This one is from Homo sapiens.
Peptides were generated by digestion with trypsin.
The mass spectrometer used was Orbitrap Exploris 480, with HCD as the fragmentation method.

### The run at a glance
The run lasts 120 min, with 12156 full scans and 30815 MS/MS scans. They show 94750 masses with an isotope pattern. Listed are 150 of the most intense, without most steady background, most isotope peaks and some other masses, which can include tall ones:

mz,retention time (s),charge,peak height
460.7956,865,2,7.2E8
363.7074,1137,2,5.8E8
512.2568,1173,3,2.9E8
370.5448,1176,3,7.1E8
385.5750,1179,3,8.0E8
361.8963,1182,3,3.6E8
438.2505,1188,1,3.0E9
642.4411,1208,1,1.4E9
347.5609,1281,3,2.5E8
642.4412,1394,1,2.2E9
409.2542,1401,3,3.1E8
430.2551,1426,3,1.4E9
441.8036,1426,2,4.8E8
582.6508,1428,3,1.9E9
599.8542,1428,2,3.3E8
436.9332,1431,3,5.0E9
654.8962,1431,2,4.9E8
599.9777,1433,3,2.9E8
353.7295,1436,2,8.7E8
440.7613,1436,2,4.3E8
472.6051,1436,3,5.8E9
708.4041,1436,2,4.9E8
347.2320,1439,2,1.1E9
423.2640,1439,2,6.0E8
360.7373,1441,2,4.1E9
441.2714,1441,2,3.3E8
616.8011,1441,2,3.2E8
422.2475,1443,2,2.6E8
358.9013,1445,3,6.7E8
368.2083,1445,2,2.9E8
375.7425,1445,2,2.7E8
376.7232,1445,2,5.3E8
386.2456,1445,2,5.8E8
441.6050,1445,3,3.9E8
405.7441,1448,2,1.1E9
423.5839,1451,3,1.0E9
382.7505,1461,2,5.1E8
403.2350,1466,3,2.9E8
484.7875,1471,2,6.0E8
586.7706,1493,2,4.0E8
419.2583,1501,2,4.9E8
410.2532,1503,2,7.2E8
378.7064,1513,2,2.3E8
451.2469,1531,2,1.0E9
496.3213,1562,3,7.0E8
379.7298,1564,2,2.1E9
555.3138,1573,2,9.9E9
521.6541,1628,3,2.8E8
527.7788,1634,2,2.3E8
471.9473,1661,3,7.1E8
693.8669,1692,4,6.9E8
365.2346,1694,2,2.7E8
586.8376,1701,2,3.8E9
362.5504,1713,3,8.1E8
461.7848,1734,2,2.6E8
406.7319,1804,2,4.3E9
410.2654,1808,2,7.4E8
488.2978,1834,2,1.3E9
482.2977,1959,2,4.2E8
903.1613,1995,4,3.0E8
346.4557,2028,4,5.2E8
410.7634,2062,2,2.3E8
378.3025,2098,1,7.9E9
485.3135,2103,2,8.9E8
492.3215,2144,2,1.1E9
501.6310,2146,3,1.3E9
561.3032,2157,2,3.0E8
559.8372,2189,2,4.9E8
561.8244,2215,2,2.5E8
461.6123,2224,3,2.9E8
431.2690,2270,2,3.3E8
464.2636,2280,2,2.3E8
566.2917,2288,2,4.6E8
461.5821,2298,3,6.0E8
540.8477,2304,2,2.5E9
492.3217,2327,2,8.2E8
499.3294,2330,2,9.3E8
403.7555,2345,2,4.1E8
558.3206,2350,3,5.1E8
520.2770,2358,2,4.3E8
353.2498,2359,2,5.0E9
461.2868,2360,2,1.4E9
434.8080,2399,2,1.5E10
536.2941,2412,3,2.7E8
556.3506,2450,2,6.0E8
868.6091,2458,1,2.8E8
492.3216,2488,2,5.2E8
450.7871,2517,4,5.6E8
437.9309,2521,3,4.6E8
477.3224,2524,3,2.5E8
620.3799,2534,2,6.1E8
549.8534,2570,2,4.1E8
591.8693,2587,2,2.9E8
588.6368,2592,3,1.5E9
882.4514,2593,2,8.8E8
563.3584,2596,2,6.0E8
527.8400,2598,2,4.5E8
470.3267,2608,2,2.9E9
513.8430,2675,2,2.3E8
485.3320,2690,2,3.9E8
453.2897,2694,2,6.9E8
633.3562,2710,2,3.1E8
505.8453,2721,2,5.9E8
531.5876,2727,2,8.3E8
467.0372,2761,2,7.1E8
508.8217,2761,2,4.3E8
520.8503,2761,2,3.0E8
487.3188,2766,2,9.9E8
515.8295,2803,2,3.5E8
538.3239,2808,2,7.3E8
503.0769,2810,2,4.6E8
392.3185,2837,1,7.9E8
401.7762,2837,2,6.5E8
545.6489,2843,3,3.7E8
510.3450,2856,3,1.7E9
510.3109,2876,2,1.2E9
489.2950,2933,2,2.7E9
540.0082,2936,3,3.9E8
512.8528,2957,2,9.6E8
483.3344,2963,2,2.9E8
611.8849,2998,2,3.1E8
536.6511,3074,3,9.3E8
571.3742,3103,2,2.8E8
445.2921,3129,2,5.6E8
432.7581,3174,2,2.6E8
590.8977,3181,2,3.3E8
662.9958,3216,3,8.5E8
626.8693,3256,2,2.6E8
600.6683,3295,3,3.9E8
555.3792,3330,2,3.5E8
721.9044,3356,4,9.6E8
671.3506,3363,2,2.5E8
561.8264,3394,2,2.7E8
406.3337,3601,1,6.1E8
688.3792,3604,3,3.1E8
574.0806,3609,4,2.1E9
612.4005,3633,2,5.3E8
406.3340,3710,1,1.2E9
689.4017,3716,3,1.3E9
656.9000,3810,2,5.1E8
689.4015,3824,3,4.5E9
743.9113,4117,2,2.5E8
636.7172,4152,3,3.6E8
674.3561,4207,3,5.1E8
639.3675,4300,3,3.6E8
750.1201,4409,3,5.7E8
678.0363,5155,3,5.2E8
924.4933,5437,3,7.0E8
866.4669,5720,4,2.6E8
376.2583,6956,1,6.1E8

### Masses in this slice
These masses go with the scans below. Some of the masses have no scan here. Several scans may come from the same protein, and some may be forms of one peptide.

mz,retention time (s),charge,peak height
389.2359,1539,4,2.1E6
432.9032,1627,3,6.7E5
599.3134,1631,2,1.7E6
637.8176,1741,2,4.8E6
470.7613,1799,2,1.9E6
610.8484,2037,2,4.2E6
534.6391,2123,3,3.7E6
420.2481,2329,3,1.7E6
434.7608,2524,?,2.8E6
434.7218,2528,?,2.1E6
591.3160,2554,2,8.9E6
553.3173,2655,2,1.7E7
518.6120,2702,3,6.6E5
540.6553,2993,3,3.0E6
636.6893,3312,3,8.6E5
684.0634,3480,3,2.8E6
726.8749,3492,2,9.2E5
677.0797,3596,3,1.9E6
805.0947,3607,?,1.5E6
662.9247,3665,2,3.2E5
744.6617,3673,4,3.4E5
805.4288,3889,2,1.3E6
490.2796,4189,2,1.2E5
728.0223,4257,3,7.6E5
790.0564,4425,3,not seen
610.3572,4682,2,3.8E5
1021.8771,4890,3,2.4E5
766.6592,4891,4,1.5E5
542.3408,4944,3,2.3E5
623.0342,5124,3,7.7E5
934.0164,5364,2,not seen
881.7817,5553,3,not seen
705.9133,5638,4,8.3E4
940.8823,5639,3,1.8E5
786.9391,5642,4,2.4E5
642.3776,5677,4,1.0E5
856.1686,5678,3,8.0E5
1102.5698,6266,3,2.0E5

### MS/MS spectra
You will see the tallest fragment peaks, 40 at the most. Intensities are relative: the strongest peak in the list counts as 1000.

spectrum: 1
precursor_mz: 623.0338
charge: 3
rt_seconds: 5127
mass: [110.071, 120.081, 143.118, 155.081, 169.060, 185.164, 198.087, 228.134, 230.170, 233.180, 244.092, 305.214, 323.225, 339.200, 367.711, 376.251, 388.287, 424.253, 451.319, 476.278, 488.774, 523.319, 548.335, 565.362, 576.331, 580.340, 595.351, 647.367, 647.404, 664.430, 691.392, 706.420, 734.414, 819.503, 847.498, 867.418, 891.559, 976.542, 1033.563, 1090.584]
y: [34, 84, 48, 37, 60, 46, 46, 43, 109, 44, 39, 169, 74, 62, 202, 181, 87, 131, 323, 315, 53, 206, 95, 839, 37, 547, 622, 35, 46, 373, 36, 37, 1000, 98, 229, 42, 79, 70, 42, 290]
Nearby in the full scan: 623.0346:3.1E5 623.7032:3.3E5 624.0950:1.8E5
Explained peaks: 451.319 (y1 +K[TMTpro]); 565.362 (y2 +N); 664.430 (y3 +V); 891.559 (y6 +GGL); 376.251 (b1 +[TMTpro]-A); 523.319 (b2 +F); 580.340 (b3 +G); 734.414 (b5 +PG); 847.498 (b6 +L); 976.542 (b7 +E); 1033.563 (b8 +G); 1090.584 (b9 +G); 548.335 (y2-NH3); 647.404 (y3-NH3); 706.420 (a5); 819.503 (a6); 155.081 (internal GP); 228.134 (internal GGL); 244.092 (internal EGG); 120.081 (immonium F); 305.214 (tag ion)
Call: [TMTpro]-AFGPGLEGGLVNK[TMTpro] (99%)
Source protein: Filamin-C (FLNC, Q14315)

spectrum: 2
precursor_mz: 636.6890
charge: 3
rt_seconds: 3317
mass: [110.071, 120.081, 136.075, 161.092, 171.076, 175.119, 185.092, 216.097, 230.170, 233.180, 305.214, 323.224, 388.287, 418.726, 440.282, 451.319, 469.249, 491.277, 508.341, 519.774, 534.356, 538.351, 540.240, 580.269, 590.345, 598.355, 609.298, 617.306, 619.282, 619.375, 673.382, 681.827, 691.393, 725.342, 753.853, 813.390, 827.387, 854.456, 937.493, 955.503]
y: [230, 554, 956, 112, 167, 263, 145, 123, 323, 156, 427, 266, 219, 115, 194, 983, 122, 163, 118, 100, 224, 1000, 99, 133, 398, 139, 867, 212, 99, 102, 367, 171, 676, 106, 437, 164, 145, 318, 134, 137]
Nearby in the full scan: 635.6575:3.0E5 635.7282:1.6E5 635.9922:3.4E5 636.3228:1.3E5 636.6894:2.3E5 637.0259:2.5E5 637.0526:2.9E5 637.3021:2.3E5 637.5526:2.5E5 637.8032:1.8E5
Explained peaks: 451.319 (y1 +K[TMTpro]); 538.351 (y2 +S); 491.277 (b2 +[TMTpro]-GE); 590.345 (b3 +V); 691.393 (b4 +T); 854.456 (b5 +Y); 955.503 (b6 +T); 673.382 (b4-H2O); 937.493 (b6-H2O); 216.097 (internal SQ); 136.075 (immonium Y); 305.214 (tag ion)
Call: [TMTpro]-GEVTYTTSQVSK[TMTpro] (99%)
Source protein: Endoglin (ENG, P17813)

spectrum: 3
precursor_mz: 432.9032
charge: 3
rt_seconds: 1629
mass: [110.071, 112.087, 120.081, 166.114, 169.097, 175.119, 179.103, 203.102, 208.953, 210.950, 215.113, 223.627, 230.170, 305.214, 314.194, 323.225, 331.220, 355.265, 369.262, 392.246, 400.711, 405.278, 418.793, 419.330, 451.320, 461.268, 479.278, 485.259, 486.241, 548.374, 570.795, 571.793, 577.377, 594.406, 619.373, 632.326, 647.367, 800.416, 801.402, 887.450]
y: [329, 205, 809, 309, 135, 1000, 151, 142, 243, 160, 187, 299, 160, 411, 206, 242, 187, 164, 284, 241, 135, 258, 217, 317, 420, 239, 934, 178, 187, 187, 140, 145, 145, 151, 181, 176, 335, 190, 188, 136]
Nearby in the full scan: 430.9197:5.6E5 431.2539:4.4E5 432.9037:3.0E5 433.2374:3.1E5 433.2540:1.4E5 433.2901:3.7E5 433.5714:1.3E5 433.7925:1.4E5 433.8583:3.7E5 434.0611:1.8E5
Explained peaks: 175.119 (y1 +R); 331.220 (y2 +R); 166.114 (y2++); 223.627 (y3++ +D); 392.246 (b1 +[TMTpro]-S); 479.278 (b2 +S); 647.367 (b4 +PA); 314.194 (y2-NH3); 215.113 (y3-NH3++); 485.259 (y4-H2O); 486.241 (y4-NH3); 632.326 (y5-H2O); 800.416 (y7-H2O); 801.402 (y7-NH3); 400.711 (y7-H2O++); 887.450 (y8-H2O); 461.268 (b2-H2O); 619.373 (a4); 169.097 (internal PA); 112.087 (immonium R-NH3); 120.081 (immonium F); 305.214 (tag ion)
Call: [TMTpro]-SSPAFGDRR (99%)
Source protein: Delta-aminolevulinic acid dehydratase (ALAD, P13716)

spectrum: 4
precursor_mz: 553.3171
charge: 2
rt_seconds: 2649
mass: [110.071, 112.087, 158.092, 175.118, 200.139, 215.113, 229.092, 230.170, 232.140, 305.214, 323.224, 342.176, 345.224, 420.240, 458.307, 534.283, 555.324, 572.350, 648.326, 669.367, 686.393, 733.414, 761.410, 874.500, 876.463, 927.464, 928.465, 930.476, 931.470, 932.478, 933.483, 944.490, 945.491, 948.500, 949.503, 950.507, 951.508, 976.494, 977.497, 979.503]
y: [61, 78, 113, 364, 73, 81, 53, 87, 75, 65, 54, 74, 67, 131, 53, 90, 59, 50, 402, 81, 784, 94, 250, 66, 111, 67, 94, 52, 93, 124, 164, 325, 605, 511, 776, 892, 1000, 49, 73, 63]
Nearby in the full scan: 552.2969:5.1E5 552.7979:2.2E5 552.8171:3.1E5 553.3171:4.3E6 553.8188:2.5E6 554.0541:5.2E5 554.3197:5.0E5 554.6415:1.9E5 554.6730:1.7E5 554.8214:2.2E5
Explained peaks: 175.118 (y1 +R); 232.140 (y2 +G); 345.224 (y3 +L); 458.307 (y4 +L); 572.350 (y5 +N); 686.393 (y6 +N); 420.240 (b1 +[TMTpro]-D); 534.283 (b2 +N); 648.326 (b3 +N); 761.410 (b4 +L); 874.500 (b5 +L); 158.092 (y1-NH3); 215.113 (y2-NH3); 555.324 (y5-NH3); 669.367 (y6-NH3); 733.414 (a4); 342.176 (internal NNL); 112.087 (immonium R-NH3); 305.214 (tag ion)
Call: [TMTpro]-DNNLLGR (99%)
Source protein: Heat shock 70 kDa protein 1A (HSPA1A, P0DMV8) (or a close relative)

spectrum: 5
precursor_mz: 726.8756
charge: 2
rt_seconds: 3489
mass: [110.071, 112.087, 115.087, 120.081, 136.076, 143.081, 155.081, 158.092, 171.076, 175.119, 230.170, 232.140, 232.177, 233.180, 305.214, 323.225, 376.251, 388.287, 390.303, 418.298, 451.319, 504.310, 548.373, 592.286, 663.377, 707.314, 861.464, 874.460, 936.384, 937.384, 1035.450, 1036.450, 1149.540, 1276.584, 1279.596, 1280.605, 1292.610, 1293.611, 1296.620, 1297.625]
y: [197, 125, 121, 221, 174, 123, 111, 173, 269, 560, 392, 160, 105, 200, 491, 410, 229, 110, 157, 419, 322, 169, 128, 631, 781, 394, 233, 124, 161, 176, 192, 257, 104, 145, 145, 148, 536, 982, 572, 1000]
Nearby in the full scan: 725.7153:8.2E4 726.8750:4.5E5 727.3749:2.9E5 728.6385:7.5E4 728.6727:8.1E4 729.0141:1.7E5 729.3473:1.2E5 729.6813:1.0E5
Explained peaks: 175.119 (y1 +R); 232.140 (y2 +G); 592.286 (y5 +LC[Carbamidomethyl]S); 707.314 (y6 +N[Deamidated]); 936.384 (y9 +GGD); 1035.450 (y10 +V); 418.298 (b1 +[TMTpro]-L); 861.464 (b6); 158.092 (y1-NH3); 390.303 (a1); 112.087 (immonium R-NH3); 305.214 (tag ion); 937.384 (y9 13C)
Call: [TMTpro]-LVGGDN[Deamidated]LC[Carbamidomethyl]SGR (99%)
Source protein: CD5 antigen-like (CD5L, O43866)

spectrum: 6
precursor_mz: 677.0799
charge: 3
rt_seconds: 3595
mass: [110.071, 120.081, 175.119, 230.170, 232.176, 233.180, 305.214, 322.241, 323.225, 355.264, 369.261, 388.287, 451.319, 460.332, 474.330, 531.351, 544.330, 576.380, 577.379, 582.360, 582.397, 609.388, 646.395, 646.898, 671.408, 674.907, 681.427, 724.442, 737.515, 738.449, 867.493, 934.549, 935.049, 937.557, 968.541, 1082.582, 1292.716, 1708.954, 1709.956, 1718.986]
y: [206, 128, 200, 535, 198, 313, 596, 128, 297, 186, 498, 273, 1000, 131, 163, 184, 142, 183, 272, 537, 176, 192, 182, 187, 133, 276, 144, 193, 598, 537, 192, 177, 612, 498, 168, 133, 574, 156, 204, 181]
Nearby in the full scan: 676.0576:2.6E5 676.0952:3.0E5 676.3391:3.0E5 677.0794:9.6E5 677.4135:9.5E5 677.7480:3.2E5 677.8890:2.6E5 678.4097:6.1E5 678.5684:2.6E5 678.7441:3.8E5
Explained peaks: 451.319 (y1 +K[TMTpro]); 582.360 (y2 +M); 681.427 (y3 +V); 738.449 (y4 +G); 867.493 (y5 +E); 968.541 (y6 +T); 1082.582 (y7 +N); 1292.716 (y9 +PL); 737.515 (b1 +[TMTpro]-K[TMTpro]); 369.261 (b1++); 474.330 (b3++ +PL); 531.351 (b4++ +N); 646.395 (b6++ +TE); 674.907 (b7++ +G); 724.442 (b8++ +V); 671.408 (prec-NH3+++); 305.214 (tag ion); 646.898 (b6++ 13C)
Call: [TMTpro]-K[TMTpro]PLNTEGVMK[TMTpro] (99%)
Source protein: Coagulation factor XIII A chain (F13A1, P00488)

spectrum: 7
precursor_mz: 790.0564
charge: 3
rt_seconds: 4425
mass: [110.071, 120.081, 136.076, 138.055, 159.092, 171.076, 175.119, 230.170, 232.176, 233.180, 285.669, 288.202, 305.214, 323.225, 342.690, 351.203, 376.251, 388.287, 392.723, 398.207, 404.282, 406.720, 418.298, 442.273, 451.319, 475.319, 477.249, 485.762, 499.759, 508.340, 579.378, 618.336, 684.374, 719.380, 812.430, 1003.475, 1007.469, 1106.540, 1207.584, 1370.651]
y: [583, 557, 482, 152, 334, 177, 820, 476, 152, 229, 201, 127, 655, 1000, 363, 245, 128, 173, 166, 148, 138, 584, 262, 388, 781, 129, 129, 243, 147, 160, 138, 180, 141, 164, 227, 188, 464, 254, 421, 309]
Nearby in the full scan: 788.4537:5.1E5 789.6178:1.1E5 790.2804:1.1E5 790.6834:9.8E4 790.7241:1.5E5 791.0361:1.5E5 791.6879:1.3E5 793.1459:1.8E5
Explained peaks: 175.119 (y1 +R); 288.202 (y2 +L); 618.336 (y5 +GWS); 719.380 (y6 +T); 1007.469 (y8 +C[Carbamidomethyl]Q); 1106.540 (y9 +V); 1207.584 (y10 +T); 1370.651 (y11 +Y); 442.273 (b1 +[TMTpro]-H); 285.669 (b2++ +Q); 684.374 (b3 +N); 342.690 (b3++); 812.430 (b4 +Q); 406.720 (b4++); 499.759 (b5++ +W); 398.207 (b4-NH3++); 110.071 (immonium H); 136.076 (immonium Y); 159.092 (immonium W); 305.214 (tag ion)
Call: [TMTpro]-HQNQWYTVC[Carbamidomethyl]QTGWSLR (99%)
Source protein: CD5 antigen-like (CD5L, O43866)

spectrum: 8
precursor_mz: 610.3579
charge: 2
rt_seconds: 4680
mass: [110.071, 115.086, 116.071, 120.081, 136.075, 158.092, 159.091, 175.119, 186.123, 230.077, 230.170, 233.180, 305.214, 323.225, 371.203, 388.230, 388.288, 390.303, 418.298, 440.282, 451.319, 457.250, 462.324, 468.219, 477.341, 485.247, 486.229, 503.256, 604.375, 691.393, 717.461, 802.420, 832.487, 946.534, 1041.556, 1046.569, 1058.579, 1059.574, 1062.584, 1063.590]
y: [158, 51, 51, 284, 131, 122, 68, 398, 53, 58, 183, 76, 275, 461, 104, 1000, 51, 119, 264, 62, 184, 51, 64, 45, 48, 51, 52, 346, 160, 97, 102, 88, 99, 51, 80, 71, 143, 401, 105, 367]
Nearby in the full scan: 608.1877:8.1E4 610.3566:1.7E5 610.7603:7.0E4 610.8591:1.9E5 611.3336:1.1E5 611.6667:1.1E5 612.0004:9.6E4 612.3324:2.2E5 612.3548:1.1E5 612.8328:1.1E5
Explained peaks: 175.119 (y1 +R); 388.230 (y3 +NV); 503.256 (y4 +D); 802.420 (y6 +WL); 418.298 (b1 +[TMTpro]-I); 604.375 (b2 +W); 717.461 (b3 +L); 832.487 (b4 +D); 946.534 (b5 +N); 158.092 (y1-NH3); 371.203 (y3-NH3); 485.247 (y4-H2O); 486.229 (y4-NH3); 390.303 (a1); 230.077 (internal DN); 159.091 (immonium W); 305.214 (tag ion)
Call: [TMTpro]-IWLDNVR (99%)
Source protein: CD5 antigen-like (CD5L, O43866) (or a close relative)

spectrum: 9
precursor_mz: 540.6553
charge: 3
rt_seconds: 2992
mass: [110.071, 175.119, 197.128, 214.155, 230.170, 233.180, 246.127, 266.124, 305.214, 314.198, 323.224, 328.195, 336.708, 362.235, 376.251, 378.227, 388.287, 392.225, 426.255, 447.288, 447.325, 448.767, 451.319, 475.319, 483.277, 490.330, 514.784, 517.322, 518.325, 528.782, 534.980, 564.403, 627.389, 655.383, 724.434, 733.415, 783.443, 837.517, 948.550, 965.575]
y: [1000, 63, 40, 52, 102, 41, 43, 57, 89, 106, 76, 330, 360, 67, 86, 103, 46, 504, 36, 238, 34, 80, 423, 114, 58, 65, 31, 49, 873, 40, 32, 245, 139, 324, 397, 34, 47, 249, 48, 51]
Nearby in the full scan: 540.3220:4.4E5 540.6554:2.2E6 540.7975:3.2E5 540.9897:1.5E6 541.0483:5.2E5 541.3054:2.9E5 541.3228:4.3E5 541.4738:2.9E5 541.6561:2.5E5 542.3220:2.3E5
Explained peaks: 451.319 (y1 +K[TMTpro]); 564.403 (y2 +L); 724.434 (y3 +C[Carbamidomethyl]); 837.517 (y4 +L); 965.575 (y5 +Q); 376.251 (b1 +[TMTpro]-A); 447.288 (b2 +A); 518.325 (b3 +A); 655.383 (b4 +H); 328.195 (b4++); 783.443 (b5 +Q); 392.225 (b5++); 448.767 (b6++ +L); 528.782 (b7++ +C[Carbamidomethyl]); 948.550 (y5-NH3); 490.330 (a3); 627.389 (a4); 534.980 (prec-NH3+++); 266.124 (internal HQ); 110.071 (immonium H); 305.214 (tag ion)
Call: [TMTpro]-AAAHQLC[Carbamidomethyl]LK[TMTpro] (99%)
Source protein: PDZ and LIM domain protein 3 (PDLIM3, Q53GG5)

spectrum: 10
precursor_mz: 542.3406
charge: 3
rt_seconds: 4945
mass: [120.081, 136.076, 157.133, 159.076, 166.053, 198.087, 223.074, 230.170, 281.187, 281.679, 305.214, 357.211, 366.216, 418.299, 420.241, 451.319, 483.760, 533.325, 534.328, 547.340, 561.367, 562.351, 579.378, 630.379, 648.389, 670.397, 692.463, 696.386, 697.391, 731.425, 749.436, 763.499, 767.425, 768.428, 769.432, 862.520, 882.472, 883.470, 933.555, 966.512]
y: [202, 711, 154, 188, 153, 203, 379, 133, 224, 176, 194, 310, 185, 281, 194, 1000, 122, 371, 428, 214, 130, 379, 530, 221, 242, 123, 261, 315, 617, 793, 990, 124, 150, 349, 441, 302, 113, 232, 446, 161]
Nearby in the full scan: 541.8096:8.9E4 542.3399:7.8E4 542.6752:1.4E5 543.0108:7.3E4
Explained peaks: 451.319 (y1 +K[TMTpro]); 579.378 (y2 +Q); 692.463 (y3 +L); 763.499 (y4 +A); 418.299 (b1 +[TMTpro]-L); 547.340 (b2 +E); 648.389 (b3 +T); 749.436 (b4 +T); 862.520 (b5 +L); 933.555 (b6 +A); 561.367 (y2-H2O); 562.351 (y2-NH3); 281.679 (y2-NH3++); 630.379 (b3-H2O); 731.425 (b4-H2O); 305.214 (tag ion)
Call: [TMTpro]-LETTLALQK[TMTpro] (99%)
Source protein: Spectrin beta chain, erythrocytic (SPTB, P11277)

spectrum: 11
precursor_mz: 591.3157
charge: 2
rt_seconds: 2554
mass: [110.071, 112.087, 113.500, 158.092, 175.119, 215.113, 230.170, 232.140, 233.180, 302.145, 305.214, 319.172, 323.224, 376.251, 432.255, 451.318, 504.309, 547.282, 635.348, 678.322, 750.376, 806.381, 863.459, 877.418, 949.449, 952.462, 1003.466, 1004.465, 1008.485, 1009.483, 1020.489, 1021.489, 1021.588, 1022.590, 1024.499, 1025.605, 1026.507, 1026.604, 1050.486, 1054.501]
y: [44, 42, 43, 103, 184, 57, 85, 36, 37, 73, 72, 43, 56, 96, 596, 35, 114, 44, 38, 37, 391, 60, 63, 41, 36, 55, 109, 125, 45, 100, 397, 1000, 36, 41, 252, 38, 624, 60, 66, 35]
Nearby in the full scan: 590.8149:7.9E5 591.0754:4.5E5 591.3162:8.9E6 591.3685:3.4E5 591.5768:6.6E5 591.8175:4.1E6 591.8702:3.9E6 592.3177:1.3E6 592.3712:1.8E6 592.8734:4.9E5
Explained peaks: 175.119 (y1 +R); 232.140 (y2 +G); 319.172 (y3 +S); 432.255 (y4 +L); 547.282 (y5 +D); 678.322 (y6 +M); 806.381 (y7 +Q); 376.251 (b1 +[TMTpro]-A); 504.309 (b2 +Q); 635.348 (b3 +M); 750.376 (b4 +D); 863.459 (b5 +L); 158.092 (y1-NH3); 215.113 (y2-NH3); 302.145 (y3-NH3); 112.087 (immonium R-NH3); 305.214 (tag ion)
Call: [TMTpro]-AQMDLSGR (99%)
Source protein: Coagulation factor XIII A chain (F13A1, P00488)

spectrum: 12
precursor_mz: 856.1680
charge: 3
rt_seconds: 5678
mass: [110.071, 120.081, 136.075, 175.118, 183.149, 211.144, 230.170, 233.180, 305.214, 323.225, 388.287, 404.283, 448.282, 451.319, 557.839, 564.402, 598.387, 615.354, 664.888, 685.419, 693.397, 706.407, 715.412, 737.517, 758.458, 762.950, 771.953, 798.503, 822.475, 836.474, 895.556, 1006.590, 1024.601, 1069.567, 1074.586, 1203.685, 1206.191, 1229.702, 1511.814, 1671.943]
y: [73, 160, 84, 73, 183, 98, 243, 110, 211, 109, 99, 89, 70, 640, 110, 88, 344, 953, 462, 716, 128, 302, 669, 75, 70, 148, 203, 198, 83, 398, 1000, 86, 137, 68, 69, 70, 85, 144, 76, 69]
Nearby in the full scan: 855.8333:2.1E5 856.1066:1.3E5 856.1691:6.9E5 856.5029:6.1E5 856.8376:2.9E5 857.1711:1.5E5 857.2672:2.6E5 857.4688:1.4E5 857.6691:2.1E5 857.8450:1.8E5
Explained peaks: 451.319 (y1 +K[TMTpro]); 598.387 (y2 +F); 685.419 (y3 +S); 798.503 (y4 +L); 895.556 (y5 +P); 448.282 (y5++); 1024.601 (y6 +E); 737.517 (b1 +[TMTpro]-K[TMTpro]); 557.839 (b4++ +ETF); 1229.702 (b5 +D); 615.354 (b5++); 664.888 (b6++ +V); 715.412 (b7++ +T); 771.953 (b8++ +L); 1671.943 (b9 +E); 836.474 (b9++); 1006.590 (y6-H2O); 706.407 (b7-H2O++); 762.950 (b8-H2O++); 183.149 (internal PL-CO); 211.144 (internal PL); 120.081 (immonium F); 305.214 (tag ion)
Call: [TMTpro]-K[TMTpro]ETFDVTLEPLSFK[TMTpro] (99%)
Source protein: Coagulation factor XIII A chain (F13A1, P00488)

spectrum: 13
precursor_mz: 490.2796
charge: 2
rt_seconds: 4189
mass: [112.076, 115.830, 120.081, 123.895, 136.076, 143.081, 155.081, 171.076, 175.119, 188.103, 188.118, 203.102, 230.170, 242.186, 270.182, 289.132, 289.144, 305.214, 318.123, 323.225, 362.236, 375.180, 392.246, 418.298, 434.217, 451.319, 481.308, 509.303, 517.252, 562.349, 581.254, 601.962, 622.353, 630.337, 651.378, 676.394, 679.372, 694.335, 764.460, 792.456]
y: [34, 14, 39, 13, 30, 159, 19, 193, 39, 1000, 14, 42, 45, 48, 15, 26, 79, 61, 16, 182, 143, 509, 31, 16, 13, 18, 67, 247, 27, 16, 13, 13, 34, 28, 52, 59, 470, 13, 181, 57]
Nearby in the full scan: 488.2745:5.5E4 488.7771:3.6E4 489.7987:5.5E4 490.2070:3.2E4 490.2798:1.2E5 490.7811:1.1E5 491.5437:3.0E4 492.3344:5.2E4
Explained peaks: none made
Call: unassigned

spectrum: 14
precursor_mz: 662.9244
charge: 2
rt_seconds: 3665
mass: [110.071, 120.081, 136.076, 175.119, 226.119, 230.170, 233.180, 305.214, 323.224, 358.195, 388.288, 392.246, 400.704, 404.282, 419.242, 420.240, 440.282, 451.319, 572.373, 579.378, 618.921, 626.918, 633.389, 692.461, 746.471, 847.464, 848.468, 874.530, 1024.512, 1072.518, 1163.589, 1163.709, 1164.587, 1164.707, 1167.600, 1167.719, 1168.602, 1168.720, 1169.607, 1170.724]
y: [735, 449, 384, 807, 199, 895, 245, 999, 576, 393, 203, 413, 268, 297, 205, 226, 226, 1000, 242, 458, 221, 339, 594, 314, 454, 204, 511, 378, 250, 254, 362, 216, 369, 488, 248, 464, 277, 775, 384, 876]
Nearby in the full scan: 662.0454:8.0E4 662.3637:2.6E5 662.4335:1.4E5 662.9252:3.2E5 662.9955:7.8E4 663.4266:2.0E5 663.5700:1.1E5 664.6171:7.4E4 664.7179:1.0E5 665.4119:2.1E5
Explained peaks: 451.319 (y1 +K[TMTpro]); 579.378 (y2 +Q); 692.461 (y3 +I); 633.389 (b4); 746.471 (b5 +I); 874.530 (b6 +Q); 305.214 (tag ion)
Call: [TMTpro]-LGSAIQK[TMTpro] (20%); else [TMTpro]-LSGALQK[TMTpro] (20%); else [TMTpro]-QLSLGAK[TMTpro] (5%); else [TMTpro]-AASVIQK[TMTpro] (5%)
Different peptides fit this precursor.

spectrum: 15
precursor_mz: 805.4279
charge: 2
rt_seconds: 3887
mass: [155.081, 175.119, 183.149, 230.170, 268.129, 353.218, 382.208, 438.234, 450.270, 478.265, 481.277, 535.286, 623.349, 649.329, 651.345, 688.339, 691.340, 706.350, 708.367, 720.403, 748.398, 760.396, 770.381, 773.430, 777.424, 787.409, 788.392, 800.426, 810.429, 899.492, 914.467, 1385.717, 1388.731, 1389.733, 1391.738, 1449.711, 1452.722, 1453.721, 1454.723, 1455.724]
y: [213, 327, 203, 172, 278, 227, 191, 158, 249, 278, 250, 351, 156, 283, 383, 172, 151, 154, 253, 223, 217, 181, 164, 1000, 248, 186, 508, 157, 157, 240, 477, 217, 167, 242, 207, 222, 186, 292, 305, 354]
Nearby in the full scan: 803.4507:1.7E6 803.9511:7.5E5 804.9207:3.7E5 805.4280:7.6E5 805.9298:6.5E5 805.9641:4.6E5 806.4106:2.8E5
Explained peaks: 175.119 (y1 +R); 800.426 (y7); 914.467 (y8 +N); 810.429 (b4)
Call: [TMTpro]-YLDNPNALTER (90%)
Source protein: KN motif and ankyrin repeat domain-containing protein 2 (KANK2, Q63ZY3)

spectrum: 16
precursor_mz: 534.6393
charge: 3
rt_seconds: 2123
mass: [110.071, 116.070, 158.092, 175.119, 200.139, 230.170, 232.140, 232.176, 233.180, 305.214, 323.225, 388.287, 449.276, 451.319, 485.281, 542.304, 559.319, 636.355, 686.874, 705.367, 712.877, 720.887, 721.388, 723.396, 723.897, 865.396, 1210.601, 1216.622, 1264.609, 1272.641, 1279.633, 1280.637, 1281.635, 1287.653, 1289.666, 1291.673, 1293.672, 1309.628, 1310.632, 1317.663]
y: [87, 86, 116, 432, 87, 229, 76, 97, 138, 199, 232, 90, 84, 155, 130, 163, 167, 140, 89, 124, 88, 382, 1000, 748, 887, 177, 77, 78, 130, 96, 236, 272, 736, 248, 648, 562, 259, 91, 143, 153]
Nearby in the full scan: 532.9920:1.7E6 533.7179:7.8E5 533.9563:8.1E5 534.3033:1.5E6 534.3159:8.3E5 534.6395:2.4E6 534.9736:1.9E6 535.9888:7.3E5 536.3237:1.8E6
Explained peaks: 175.119 (y1 +R); 232.140 (y2 +G); 485.281 (y5 +PGV); 542.304 (y6 +G); 705.367 (y7 +Y); 865.396 (y8 +C[Carbamidomethyl]); 449.276 (b2++ +[TMTpro]-K[TMTpro]C[Carbamidomethyl]); 559.319 (b4++ +YG); 636.355 (b6++ +PG); 158.092 (y1-NH3); 305.214 (tag ion)
Call: [TMTpro]-K[TMTpro]C[Carbamidomethyl]YGPGVGR (99%)
Source protein: CD5 antigen-like (CD5L, O43866)

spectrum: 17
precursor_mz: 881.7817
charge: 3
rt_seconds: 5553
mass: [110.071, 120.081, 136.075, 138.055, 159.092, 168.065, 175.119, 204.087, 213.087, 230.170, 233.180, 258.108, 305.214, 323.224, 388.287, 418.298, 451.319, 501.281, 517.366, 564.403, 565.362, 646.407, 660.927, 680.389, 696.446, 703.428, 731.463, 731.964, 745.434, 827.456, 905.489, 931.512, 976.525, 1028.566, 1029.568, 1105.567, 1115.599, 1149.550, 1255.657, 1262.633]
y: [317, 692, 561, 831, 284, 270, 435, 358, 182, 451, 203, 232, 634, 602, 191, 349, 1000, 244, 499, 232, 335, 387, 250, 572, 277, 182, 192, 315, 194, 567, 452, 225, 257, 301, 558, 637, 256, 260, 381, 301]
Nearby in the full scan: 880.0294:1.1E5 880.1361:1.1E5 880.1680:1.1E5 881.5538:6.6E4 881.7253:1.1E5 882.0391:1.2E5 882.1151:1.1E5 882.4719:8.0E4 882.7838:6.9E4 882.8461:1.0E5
Explained peaks: none made
Call: unidentified

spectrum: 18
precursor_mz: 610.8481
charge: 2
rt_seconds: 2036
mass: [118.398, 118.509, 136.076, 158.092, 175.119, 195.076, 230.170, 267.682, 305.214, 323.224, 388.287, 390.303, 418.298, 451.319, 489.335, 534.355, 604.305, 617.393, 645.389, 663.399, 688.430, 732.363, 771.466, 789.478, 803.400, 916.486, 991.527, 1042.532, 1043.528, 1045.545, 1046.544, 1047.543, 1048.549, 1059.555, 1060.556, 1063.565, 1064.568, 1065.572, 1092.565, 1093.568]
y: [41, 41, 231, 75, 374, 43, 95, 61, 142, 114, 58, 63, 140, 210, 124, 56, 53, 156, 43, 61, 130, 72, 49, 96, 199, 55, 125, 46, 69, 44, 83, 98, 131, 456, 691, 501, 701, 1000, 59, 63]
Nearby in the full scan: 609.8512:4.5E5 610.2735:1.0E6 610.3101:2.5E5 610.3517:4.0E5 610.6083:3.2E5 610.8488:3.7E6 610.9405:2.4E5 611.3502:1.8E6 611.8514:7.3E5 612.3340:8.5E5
Explained peaks: 175.119 (y1 +R); 604.305 (y5); 732.363 (y6 +Q); 803.400 (y7 +A); 418.298 (b1 +[TMTpro]-L); 489.335 (b2 +A); 617.393 (b3 +Q); 688.430 (b4 +A); 789.478 (b5 +T); 158.092 (y1-NH3); 771.466 (b5-H2O); 390.303 (a1); 305.214 (tag ion)
Call: [TMTpro]-LAQATQER (99%)
Source protein: Structural maintenance of chromosomes protein 3 (SMC3, Q9UQE7)

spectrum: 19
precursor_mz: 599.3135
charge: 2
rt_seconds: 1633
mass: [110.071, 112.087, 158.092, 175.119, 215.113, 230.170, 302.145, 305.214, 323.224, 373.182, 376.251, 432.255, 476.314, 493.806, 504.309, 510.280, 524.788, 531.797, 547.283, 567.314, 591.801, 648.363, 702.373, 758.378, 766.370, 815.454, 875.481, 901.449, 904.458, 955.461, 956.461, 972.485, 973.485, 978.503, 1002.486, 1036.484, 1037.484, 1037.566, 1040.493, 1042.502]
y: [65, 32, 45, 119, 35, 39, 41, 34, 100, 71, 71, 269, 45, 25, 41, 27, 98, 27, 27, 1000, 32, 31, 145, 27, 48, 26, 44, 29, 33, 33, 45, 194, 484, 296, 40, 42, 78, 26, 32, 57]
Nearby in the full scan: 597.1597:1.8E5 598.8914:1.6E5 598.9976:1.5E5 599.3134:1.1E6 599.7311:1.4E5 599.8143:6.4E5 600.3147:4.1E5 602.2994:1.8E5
Against scan 11, this peptide measures about 16.00 Da heavier. Shared peaks include that scan's b1, b2, y1, y4 and y5. Moved by the same mass: scan 11's b4 to 766.370.
Explained peaks: 175.119 (y1 +R); 432.255 (y4 +LSG); 547.283 (y5 +D); 376.251 (b1 +[TMTpro]-A); 504.309 (b2 +Q); 766.370 (b4 +M[Oxidation]D); 158.092 (y1-NH3); 215.113 (y2-NH3); 302.145 (y3-NH3); 758.378 (y7-CH4SO); 702.373 (b4-CH4SO); 815.454 (b5-CH4SO); 476.314 (a2); 567.314 (prec-CH4SO++); 112.087 (immonium R-NH3); 305.214 (tag ion)
Call: [TMTpro]-AQM[Oxidation]DLSGR (99%)
Source protein: Coagulation factor XIII A chain (F13A1, P00488)

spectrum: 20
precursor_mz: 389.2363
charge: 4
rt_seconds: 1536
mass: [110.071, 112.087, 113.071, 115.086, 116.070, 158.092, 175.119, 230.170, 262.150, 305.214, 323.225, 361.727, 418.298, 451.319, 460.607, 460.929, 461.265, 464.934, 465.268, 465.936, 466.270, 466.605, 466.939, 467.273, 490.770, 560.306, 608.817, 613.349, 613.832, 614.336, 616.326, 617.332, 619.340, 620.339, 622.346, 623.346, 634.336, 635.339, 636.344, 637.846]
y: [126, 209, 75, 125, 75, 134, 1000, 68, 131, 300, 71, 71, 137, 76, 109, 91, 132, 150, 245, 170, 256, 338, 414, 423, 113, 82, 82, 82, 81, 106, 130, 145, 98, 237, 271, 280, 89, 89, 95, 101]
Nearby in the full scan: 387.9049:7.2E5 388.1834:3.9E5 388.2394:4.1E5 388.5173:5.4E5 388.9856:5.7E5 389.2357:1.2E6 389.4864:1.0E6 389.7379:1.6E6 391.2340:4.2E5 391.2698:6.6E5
Explained peaks: 175.119 (y1 +R); 361.727 (y3++ +K[TMTpro]D); 490.770 (y5++ +EE); 418.298 (b1 +[TMTpro]-L); 460.607 (b6+++); 158.092 (y1-NH3); 560.306 (y6-NH3++); 112.087 (immonium R-NH3); 305.214 (tag ion)
Call: [TMTpro]-LREEK[TMTpro]DR (65%)
Source protein: Myosin phosphatase Rho-interacting protein (MPRIP, Q6WCQ1), if the peptide is right

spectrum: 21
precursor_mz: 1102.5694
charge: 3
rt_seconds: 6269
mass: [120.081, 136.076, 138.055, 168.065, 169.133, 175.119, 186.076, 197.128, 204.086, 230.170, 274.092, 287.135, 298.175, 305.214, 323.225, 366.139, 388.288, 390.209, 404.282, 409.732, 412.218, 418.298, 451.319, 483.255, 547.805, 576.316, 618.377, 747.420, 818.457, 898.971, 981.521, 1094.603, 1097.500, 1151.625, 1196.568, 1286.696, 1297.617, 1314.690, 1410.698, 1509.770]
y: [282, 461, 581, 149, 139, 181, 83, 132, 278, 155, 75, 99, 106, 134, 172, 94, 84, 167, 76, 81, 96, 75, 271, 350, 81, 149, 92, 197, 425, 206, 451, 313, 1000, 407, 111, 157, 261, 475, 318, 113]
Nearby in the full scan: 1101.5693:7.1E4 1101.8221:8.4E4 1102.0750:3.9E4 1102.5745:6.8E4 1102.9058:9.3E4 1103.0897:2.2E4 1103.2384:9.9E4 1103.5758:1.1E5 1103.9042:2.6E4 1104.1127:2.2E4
Explained peaks: 175.119 (y1 +R); 390.209 (y3 +SQ); 1097.500 (y9); 1196.568 (y10 +V); 1297.617 (y11 +T); 1410.698 (y12 +I); 1509.770 (y13 +V); 618.377 (b3 +[TMTpro]-EIA); 747.420 (b4 +E); 818.457 (b5 +A); 981.521 (b6 +Y); 1094.603 (b7 +L); 1151.625 (b8 +G); 1314.690 (b9 +Y); 1286.696 (a9); 169.133 (internal PV-CO); 197.128 (internal PV); 287.135 (internal TNA); 298.175 (internal PVT); 412.218 (internal PVTN); 483.255 (internal PVTNA); 120.081 (immonium F); 136.076 (immonium Y); 305.214 (tag ion)
Call: [TMTpro]-EIAEAYLGYPVTNAVITVPAYFNDSQR (95%)
Source protein: Heat shock 70 kDa protein 1A (HSPA1A, P0DMV8)

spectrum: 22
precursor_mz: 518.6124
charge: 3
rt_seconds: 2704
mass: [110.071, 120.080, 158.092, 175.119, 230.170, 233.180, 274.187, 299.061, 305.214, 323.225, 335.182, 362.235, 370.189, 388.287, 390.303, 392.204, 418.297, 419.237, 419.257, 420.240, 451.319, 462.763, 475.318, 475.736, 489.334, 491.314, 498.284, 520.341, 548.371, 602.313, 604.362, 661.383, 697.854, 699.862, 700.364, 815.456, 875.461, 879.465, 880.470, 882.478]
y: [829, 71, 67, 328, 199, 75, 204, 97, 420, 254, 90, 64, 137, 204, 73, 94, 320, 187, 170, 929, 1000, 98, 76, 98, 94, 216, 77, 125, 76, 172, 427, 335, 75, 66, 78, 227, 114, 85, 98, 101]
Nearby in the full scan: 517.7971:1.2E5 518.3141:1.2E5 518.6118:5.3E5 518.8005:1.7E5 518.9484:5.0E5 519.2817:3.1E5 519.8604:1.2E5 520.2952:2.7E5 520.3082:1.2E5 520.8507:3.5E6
Explained peaks: 451.319 (y1 +K[TMTpro]); 602.313 (y2 +C[Trioxidation]); 370.189 (y3++ +H); 475.736 (y6++ +GPG); 418.297 (b1 +[TMTpro]-L); 489.334 (b2 +A); 604.362 (b3 +D); 661.383 (b4 +G); 815.456 (b6 +PG); 390.303 (a1); 110.071 (immonium H); 305.214 (tag ion)
Call: [TMTpro]-LADGPGHC[Trioxidation]K[TMTpro] (90%)
Source protein: CD5 antigen-like (CD5L, O43866)

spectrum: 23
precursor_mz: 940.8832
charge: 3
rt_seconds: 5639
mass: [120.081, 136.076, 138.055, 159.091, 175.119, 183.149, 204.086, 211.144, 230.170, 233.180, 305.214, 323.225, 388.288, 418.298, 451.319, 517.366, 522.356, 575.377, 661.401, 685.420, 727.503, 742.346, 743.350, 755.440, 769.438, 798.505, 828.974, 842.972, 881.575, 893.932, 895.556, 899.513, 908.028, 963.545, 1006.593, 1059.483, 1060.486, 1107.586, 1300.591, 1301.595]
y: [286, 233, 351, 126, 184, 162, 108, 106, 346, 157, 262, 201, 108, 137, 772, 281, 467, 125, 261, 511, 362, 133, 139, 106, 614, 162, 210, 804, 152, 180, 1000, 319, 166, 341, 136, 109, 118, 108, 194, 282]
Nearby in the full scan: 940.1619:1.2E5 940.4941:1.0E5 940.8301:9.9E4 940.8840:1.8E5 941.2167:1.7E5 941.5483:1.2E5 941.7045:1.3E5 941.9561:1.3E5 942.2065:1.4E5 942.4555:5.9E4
Explained peaks: 451.319 (y1 +K[TMTpro]); 522.356 (y2 +A); 685.420 (y3 +Y); 798.505 (y4 +L); 895.556 (y5 +P); 575.377 (b5++); 661.401 (b7++ +GD); 769.438 (b9++ +SE); 842.972 (b10++ +F); 899.513 (b11++ +L); 963.545 (b12++ +Q); 1006.593 (y6-NH3); 183.149 (internal PL-CO); 211.144 (internal PL); 120.081 (immonium F); 136.076 (immonium Y); 305.214 (tag ion)
Call: [TMTpro]-GLK[TMTpro]LEGDSEFLQPLYAK[TMTpro] (99%)
Source protein: Delta-sarcoglycan (SGCD, Q92629)

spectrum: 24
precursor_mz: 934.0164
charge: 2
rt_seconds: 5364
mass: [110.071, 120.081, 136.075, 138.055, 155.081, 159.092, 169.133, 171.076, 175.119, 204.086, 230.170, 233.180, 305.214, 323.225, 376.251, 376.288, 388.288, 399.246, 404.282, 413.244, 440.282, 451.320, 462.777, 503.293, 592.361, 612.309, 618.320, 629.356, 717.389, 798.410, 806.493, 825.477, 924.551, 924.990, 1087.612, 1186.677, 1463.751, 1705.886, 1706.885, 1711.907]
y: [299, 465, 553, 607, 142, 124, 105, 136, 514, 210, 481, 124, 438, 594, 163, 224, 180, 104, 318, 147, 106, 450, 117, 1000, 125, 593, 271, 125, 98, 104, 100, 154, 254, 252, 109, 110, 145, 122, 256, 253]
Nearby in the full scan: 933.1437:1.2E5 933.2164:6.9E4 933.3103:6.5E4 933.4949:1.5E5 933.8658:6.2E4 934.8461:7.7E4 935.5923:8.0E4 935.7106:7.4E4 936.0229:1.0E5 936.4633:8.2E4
Explained peaks: 175.119 (y1 +R); 503.293 (y4 +QSL); 618.320 (y5 +D); 717.389 (y6 +V); 1463.751 (y13); 404.282 (b1 +[TMTpro]-V); 592.361 (b3 +TS); 806.493 (b5 +LT); 376.288 (a1); 305.214 (tag ion)
Call: [TMTpro]-VTSLTAC[Carbamidomethyl]LVDQSLR (99%)
Source protein: Thy-1 membrane glycoprotein (THY1, P04216)

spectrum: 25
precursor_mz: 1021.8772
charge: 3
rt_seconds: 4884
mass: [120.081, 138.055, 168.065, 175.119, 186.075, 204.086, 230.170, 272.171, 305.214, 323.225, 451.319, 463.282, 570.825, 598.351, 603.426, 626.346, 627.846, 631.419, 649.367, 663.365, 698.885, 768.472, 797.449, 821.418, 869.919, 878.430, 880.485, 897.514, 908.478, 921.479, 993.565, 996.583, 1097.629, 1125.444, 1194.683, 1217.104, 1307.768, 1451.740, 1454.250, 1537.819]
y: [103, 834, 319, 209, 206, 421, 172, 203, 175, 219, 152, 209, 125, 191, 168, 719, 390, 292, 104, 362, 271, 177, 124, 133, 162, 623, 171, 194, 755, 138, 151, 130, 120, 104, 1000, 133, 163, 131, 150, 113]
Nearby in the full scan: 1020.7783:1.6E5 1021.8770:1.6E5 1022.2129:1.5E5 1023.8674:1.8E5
Explained peaks: 175.119 (y1 +R); 272.171 (y2 +P); 768.472 (y7); 897.514 (y8 +E); 996.583 (y9 +V); 1097.629 (y10 +T); 1194.683 (y11 +P); 1307.768 (y12 +L); 1537.819 (y14 +DD); 631.419 (b3 +[TMTpro]-RAV); 570.825 (b8++); 627.846 (b9++ +N); 663.365 (b10++ +A); 698.885 (b11++ +A); 878.430 (b14++ +EDD); 880.485 (y8-NH3); 869.919 (b14-NH3++); 603.426 (a3); 305.214 (tag ion)
Call: [TMTpro]-RAVPPNNSNAAEDDLPTVELQGVVPR selected as M+1 (99%)
Source protein: Coagulation factor XIII A chain (F13A1, P00488)

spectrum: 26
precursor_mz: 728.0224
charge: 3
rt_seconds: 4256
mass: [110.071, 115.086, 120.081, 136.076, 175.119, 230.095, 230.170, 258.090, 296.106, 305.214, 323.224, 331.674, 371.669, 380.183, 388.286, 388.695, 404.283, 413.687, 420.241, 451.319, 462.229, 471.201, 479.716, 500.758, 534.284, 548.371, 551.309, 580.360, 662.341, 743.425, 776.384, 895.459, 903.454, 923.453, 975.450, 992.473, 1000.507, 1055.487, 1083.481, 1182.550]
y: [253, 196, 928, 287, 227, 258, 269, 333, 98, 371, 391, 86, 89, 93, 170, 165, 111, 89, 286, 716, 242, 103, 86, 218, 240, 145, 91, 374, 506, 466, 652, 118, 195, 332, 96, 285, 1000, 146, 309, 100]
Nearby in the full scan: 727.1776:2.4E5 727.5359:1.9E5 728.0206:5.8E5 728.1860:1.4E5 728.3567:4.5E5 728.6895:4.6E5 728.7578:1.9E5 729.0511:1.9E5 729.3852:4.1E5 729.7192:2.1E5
Explained peaks: 451.319 (y1 +K[TMTpro]); 580.360 (y2 +E); 743.425 (y3 +Y); 903.454 (y4 +C[Carbamidomethyl]); 1000.507 (y5 +P); 500.758 (y5++); 420.241 (b1 +[TMTpro]-D); 534.284 (b2 +N); 662.341 (b3 +Q); 776.384 (b4 +N); 923.453 (b5 +F); 1083.481 (b6 +C[Carbamidomethyl]); 1182.550 (b7 +V); 895.459 (a5); 1055.487 (a6); 230.095 (internal PC[Carbamidomethyl]-CO); 258.090 (internal PC[Carbamidomethyl]); 120.081 (immonium F); 136.076 (immonium Y); 305.214 (tag ion)
Call: [TMTpro]-DNQNFC[Carbamidomethyl]VPC[Carbamidomethyl]YEK[TMTpro] (99%)
Source protein: Four and a half LIM domains protein 2 (FHL2, Q14192)

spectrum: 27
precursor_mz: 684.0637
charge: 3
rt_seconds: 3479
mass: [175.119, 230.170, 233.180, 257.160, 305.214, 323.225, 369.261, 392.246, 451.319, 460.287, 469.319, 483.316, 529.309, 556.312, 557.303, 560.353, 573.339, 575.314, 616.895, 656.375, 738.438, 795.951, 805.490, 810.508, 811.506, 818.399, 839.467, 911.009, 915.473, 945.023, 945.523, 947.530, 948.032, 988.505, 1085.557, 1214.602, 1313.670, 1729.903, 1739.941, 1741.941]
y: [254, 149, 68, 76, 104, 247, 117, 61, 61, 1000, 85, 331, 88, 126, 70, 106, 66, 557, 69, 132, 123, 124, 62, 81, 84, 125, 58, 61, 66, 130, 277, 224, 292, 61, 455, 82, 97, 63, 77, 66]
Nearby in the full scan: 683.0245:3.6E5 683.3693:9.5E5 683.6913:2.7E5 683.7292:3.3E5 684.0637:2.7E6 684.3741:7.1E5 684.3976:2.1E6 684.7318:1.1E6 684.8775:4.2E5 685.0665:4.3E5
Explained peaks: none made
Call: not identified

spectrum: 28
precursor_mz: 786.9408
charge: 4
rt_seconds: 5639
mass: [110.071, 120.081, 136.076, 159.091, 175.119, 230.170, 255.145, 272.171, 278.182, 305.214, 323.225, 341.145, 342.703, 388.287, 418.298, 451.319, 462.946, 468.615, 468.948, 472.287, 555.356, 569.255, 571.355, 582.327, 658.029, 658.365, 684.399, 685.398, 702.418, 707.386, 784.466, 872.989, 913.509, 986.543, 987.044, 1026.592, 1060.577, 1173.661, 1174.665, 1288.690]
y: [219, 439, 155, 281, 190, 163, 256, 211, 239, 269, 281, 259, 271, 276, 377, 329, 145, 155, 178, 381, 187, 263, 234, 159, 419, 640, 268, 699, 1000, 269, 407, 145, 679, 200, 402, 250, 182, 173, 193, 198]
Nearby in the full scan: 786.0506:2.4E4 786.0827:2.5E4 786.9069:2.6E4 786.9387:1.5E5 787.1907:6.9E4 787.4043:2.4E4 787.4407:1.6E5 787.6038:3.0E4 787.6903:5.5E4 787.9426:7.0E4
Explained peaks: 175.119 (y1 +R); 272.171 (y2 +P); 472.287 (y4 +SL); 571.355 (y5 +V); 685.398 (y6 +N); 784.466 (y7 +V); 913.509 (y8 +E); 1026.592 (y9 +I); 1173.661 (y10 +F); 1288.690 (y11 +D); 418.298 (b1 +[TMTpro]-L); 555.356 (b2 +H); 278.182 (b2++); 684.399 (b3 +E); 342.703 (b3++); 702.418 (b6++ +WTK[TMTpro]); 468.615 (b6+++); 986.543 (b11++); 658.029 (b11+++); 255.145 (y2-NH3); 341.145 (internal PEN); 569.255 (internal PENLD); 110.071 (immonium H); 120.081 (immonium F); 159.091 (immonium W); 305.214 (tag ion); 468.948 (b6+++ 13C); 658.365 (b11+++ 13C); 987.044 (b11++ 13C); 1174.665 (y10 13C)
Call: [TMTpro]-LHEWTK[TMTpro]PENLDFIEVNVSLPR (99%)
Source protein: Leukocyte elastase inhibitor (SERPINB1, P30740)

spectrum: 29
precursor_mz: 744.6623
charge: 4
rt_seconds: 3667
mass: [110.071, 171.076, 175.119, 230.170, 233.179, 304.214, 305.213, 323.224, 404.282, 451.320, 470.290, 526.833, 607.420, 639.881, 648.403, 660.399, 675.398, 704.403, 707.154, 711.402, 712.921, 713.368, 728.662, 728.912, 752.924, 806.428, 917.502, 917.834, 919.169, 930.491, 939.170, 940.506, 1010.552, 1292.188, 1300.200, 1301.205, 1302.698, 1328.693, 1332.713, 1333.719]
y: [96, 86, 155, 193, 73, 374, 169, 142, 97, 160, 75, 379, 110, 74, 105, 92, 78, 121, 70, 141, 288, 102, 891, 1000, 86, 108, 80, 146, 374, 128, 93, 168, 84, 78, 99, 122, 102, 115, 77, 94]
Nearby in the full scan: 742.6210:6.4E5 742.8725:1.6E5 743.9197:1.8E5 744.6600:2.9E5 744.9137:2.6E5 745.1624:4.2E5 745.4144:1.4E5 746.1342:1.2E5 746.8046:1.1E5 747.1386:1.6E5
Explained peaks: 175.119 (y1 +R); 607.420 (y2 +K[TMTpro]); 304.214 (y2++); 1010.552 (y7); 711.402 (y11++); 470.290 (b3++ +[TMTpro]-SDK[TMTpro]); 526.833 (b4++ +L); 639.881 (b6++ +PE); 704.403 (b7++ +E); 806.428 (b9++ +M[Oxidation]G); 728.662 (prec-CH4SO++++); 305.213 (tag ion); 728.912 (prec-CH4SO++++ 13C)
Call: [TMTpro]-SDK[TMTpro]LPEEM[Oxidation]GLLQGSSGDK[TMTpro]R (99%)
Source protein: Cell surface glycoprotein MUC18 (MCAM, P43121)

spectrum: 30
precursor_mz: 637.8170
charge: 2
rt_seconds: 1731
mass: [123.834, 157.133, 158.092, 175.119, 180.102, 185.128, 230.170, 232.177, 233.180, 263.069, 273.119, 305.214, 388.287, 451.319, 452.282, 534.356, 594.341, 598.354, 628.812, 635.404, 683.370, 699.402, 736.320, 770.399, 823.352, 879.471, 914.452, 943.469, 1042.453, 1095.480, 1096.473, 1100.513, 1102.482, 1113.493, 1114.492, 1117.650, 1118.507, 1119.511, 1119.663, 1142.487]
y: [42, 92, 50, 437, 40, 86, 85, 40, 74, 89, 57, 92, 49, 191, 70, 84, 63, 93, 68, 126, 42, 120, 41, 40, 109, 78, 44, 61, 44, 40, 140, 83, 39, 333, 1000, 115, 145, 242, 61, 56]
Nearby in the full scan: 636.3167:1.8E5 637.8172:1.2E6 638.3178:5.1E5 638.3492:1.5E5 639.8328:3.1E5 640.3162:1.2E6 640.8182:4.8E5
Explained peaks: 175.119 (y1 +R); 736.320 (y8); 823.352 (y9 +S); 452.282 (b1 +[TMTpro]-F); 683.370 (b4 +SGS); 770.399 (b5 +S); 914.452 (b7 +SG); 1100.513 (b9 +AD); 158.092 (y1-NH3); 273.119 (y2-NH3); 628.812 (prec-H2O++); 305.214 (tag ion)
Call: [TMTpro]-FSGSSSGADR (99%)
Source protein: Immunoglobulin lambda variable 4-60 (IGLV4-60, A0A075B6I1)

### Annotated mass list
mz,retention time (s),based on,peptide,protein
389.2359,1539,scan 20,[TMTpro]-LREEK[TMTpro]DR (uncertain),"MPRIP, if the peptide is right"
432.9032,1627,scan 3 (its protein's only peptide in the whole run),[TMTpro]-SSPAFGDRR,ALAD (rests on one peptide)
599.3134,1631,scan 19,[TMTpro]-AQM[Oxidation]DLSGR,F13A1
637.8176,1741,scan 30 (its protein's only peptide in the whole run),[TMTpro]-FSGSSSGADR,IGLV4-60 (rests on one peptide)
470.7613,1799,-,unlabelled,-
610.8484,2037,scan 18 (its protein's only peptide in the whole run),[TMTpro]-LAQATQER,SMC3 (rests on one peptide)
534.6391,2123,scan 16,[TMTpro]-K[TMTpro]C[Carbamidomethyl]YGPGVGR,CD5L
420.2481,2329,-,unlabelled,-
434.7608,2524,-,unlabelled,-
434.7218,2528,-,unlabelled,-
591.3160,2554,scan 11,[TMTpro]-AQMDLSGR,F13A1
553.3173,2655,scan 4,[TMTpro]-DNNLLGR,HSPA1A (or a close relative)
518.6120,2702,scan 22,[TMTpro]-LADGPGHC[Trioxidation]K[TMTpro],CD5L
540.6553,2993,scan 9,[TMTpro]-AAAHQLC[Carbamidomethyl]LK[TMTpro],PDLIM3
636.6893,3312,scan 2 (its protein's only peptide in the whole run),[TMTpro]-GEVTYTTSQVSK[TMTpro],ENG (rests on one peptide)
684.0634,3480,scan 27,unlabelled,-
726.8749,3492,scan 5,[TMTpro]-LVGGDN[Deamidated]LC[Carbamidomethyl]SGR,CD5L
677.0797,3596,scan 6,[TMTpro]-K[TMTpro]PLNTEGVMK[TMTpro],F13A1
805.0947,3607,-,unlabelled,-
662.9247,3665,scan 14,[TMTpro]-LGSAIQK[TMTpro] (only a guess),-
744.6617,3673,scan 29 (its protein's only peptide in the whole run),[TMTpro]-SDK[TMTpro]LPEEM[Oxidation]GLLQGSSGDK[TMTpro]R,MCAM (rests on one peptide)
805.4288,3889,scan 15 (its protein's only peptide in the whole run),[TMTpro]-YLDNPNALTER,KANK2 (rests on one peptide)
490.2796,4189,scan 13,unlabelled,-
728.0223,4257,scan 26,[TMTpro]-DNQNFC[Carbamidomethyl]VPC[Carbamidomethyl]YEK[TMTpro],FHL2
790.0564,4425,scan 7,[TMTpro]-HQNQWYTVC[Carbamidomethyl]QTGWSLR,CD5L
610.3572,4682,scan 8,[TMTpro]-IWLDNVR,CD5L (or a close relative)
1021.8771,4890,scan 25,[TMTpro]-RAVPPNNSNAAEDDLPTVELQGVVPR selected as M+1,F13A1
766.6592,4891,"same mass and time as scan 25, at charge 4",[TMTpro]-RAVPPNNSNAAEDDLPTVELQGVVPR selected as M+1,F13A1
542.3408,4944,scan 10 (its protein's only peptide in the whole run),[TMTpro]-LETTLALQK[TMTpro],SPTB (rests on one peptide)
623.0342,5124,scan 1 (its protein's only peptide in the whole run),[TMTpro]-AFGPGLEGGLVNK[TMTpro],FLNC (rests on one peptide)
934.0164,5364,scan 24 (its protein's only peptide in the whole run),[TMTpro]-VTSLTAC[Carbamidomethyl]LVDQSLR,THY1 (rests on one peptide)
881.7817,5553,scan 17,unlabelled,-
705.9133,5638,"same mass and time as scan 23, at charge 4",[TMTpro]-GLK[TMTpro]LEGDSEFLQPLYAK[TMTpro],SGCD
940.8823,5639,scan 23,[TMTpro]-GLK[TMTpro]LEGDSEFLQPLYAK[TMTpro],SGCD
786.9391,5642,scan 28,[TMTpro]-LHEWTK[TMTpro]PENLDFIEVNVSLPR,SERPINB1
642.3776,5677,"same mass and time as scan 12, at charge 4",[TMTpro]-K[TMTpro]ETFDVTLEPLSFK[TMTpro],F13A1
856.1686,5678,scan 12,[TMTpro]-K[TMTpro]ETFDVTLEPLSFK[TMTpro],F13A1
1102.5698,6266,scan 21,[TMTpro]-EIAEAYLGYPVTNAVITVPAYFNDSQR,HSPA1A

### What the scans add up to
- Scans 4 and 21: 2 peptides of Heat shock 70 kDa protein 1A (HSPA1A, P0DMV8). These scans cover residues 129-155 and 452-458 of its 641 residues. 1 of the peptides could also come from a close relative.
- Scans 5, 7, 8, 16 and 22: 5 peptides of CD5 antigen-like (CD5L, O43866). These scans cover residues 140-148, 155-170, 246-256 and 299-314 of its 347 residues. 1 of the peptides could also come from a close relative.
- Scans 6, 11, 12, 19 and 25: 4 peptides of Coagulation factor XIII A chain (F13A1, P00488). These scans cover residues 13-38, 246-253, 505-514 and 571-584 of its 732 residues.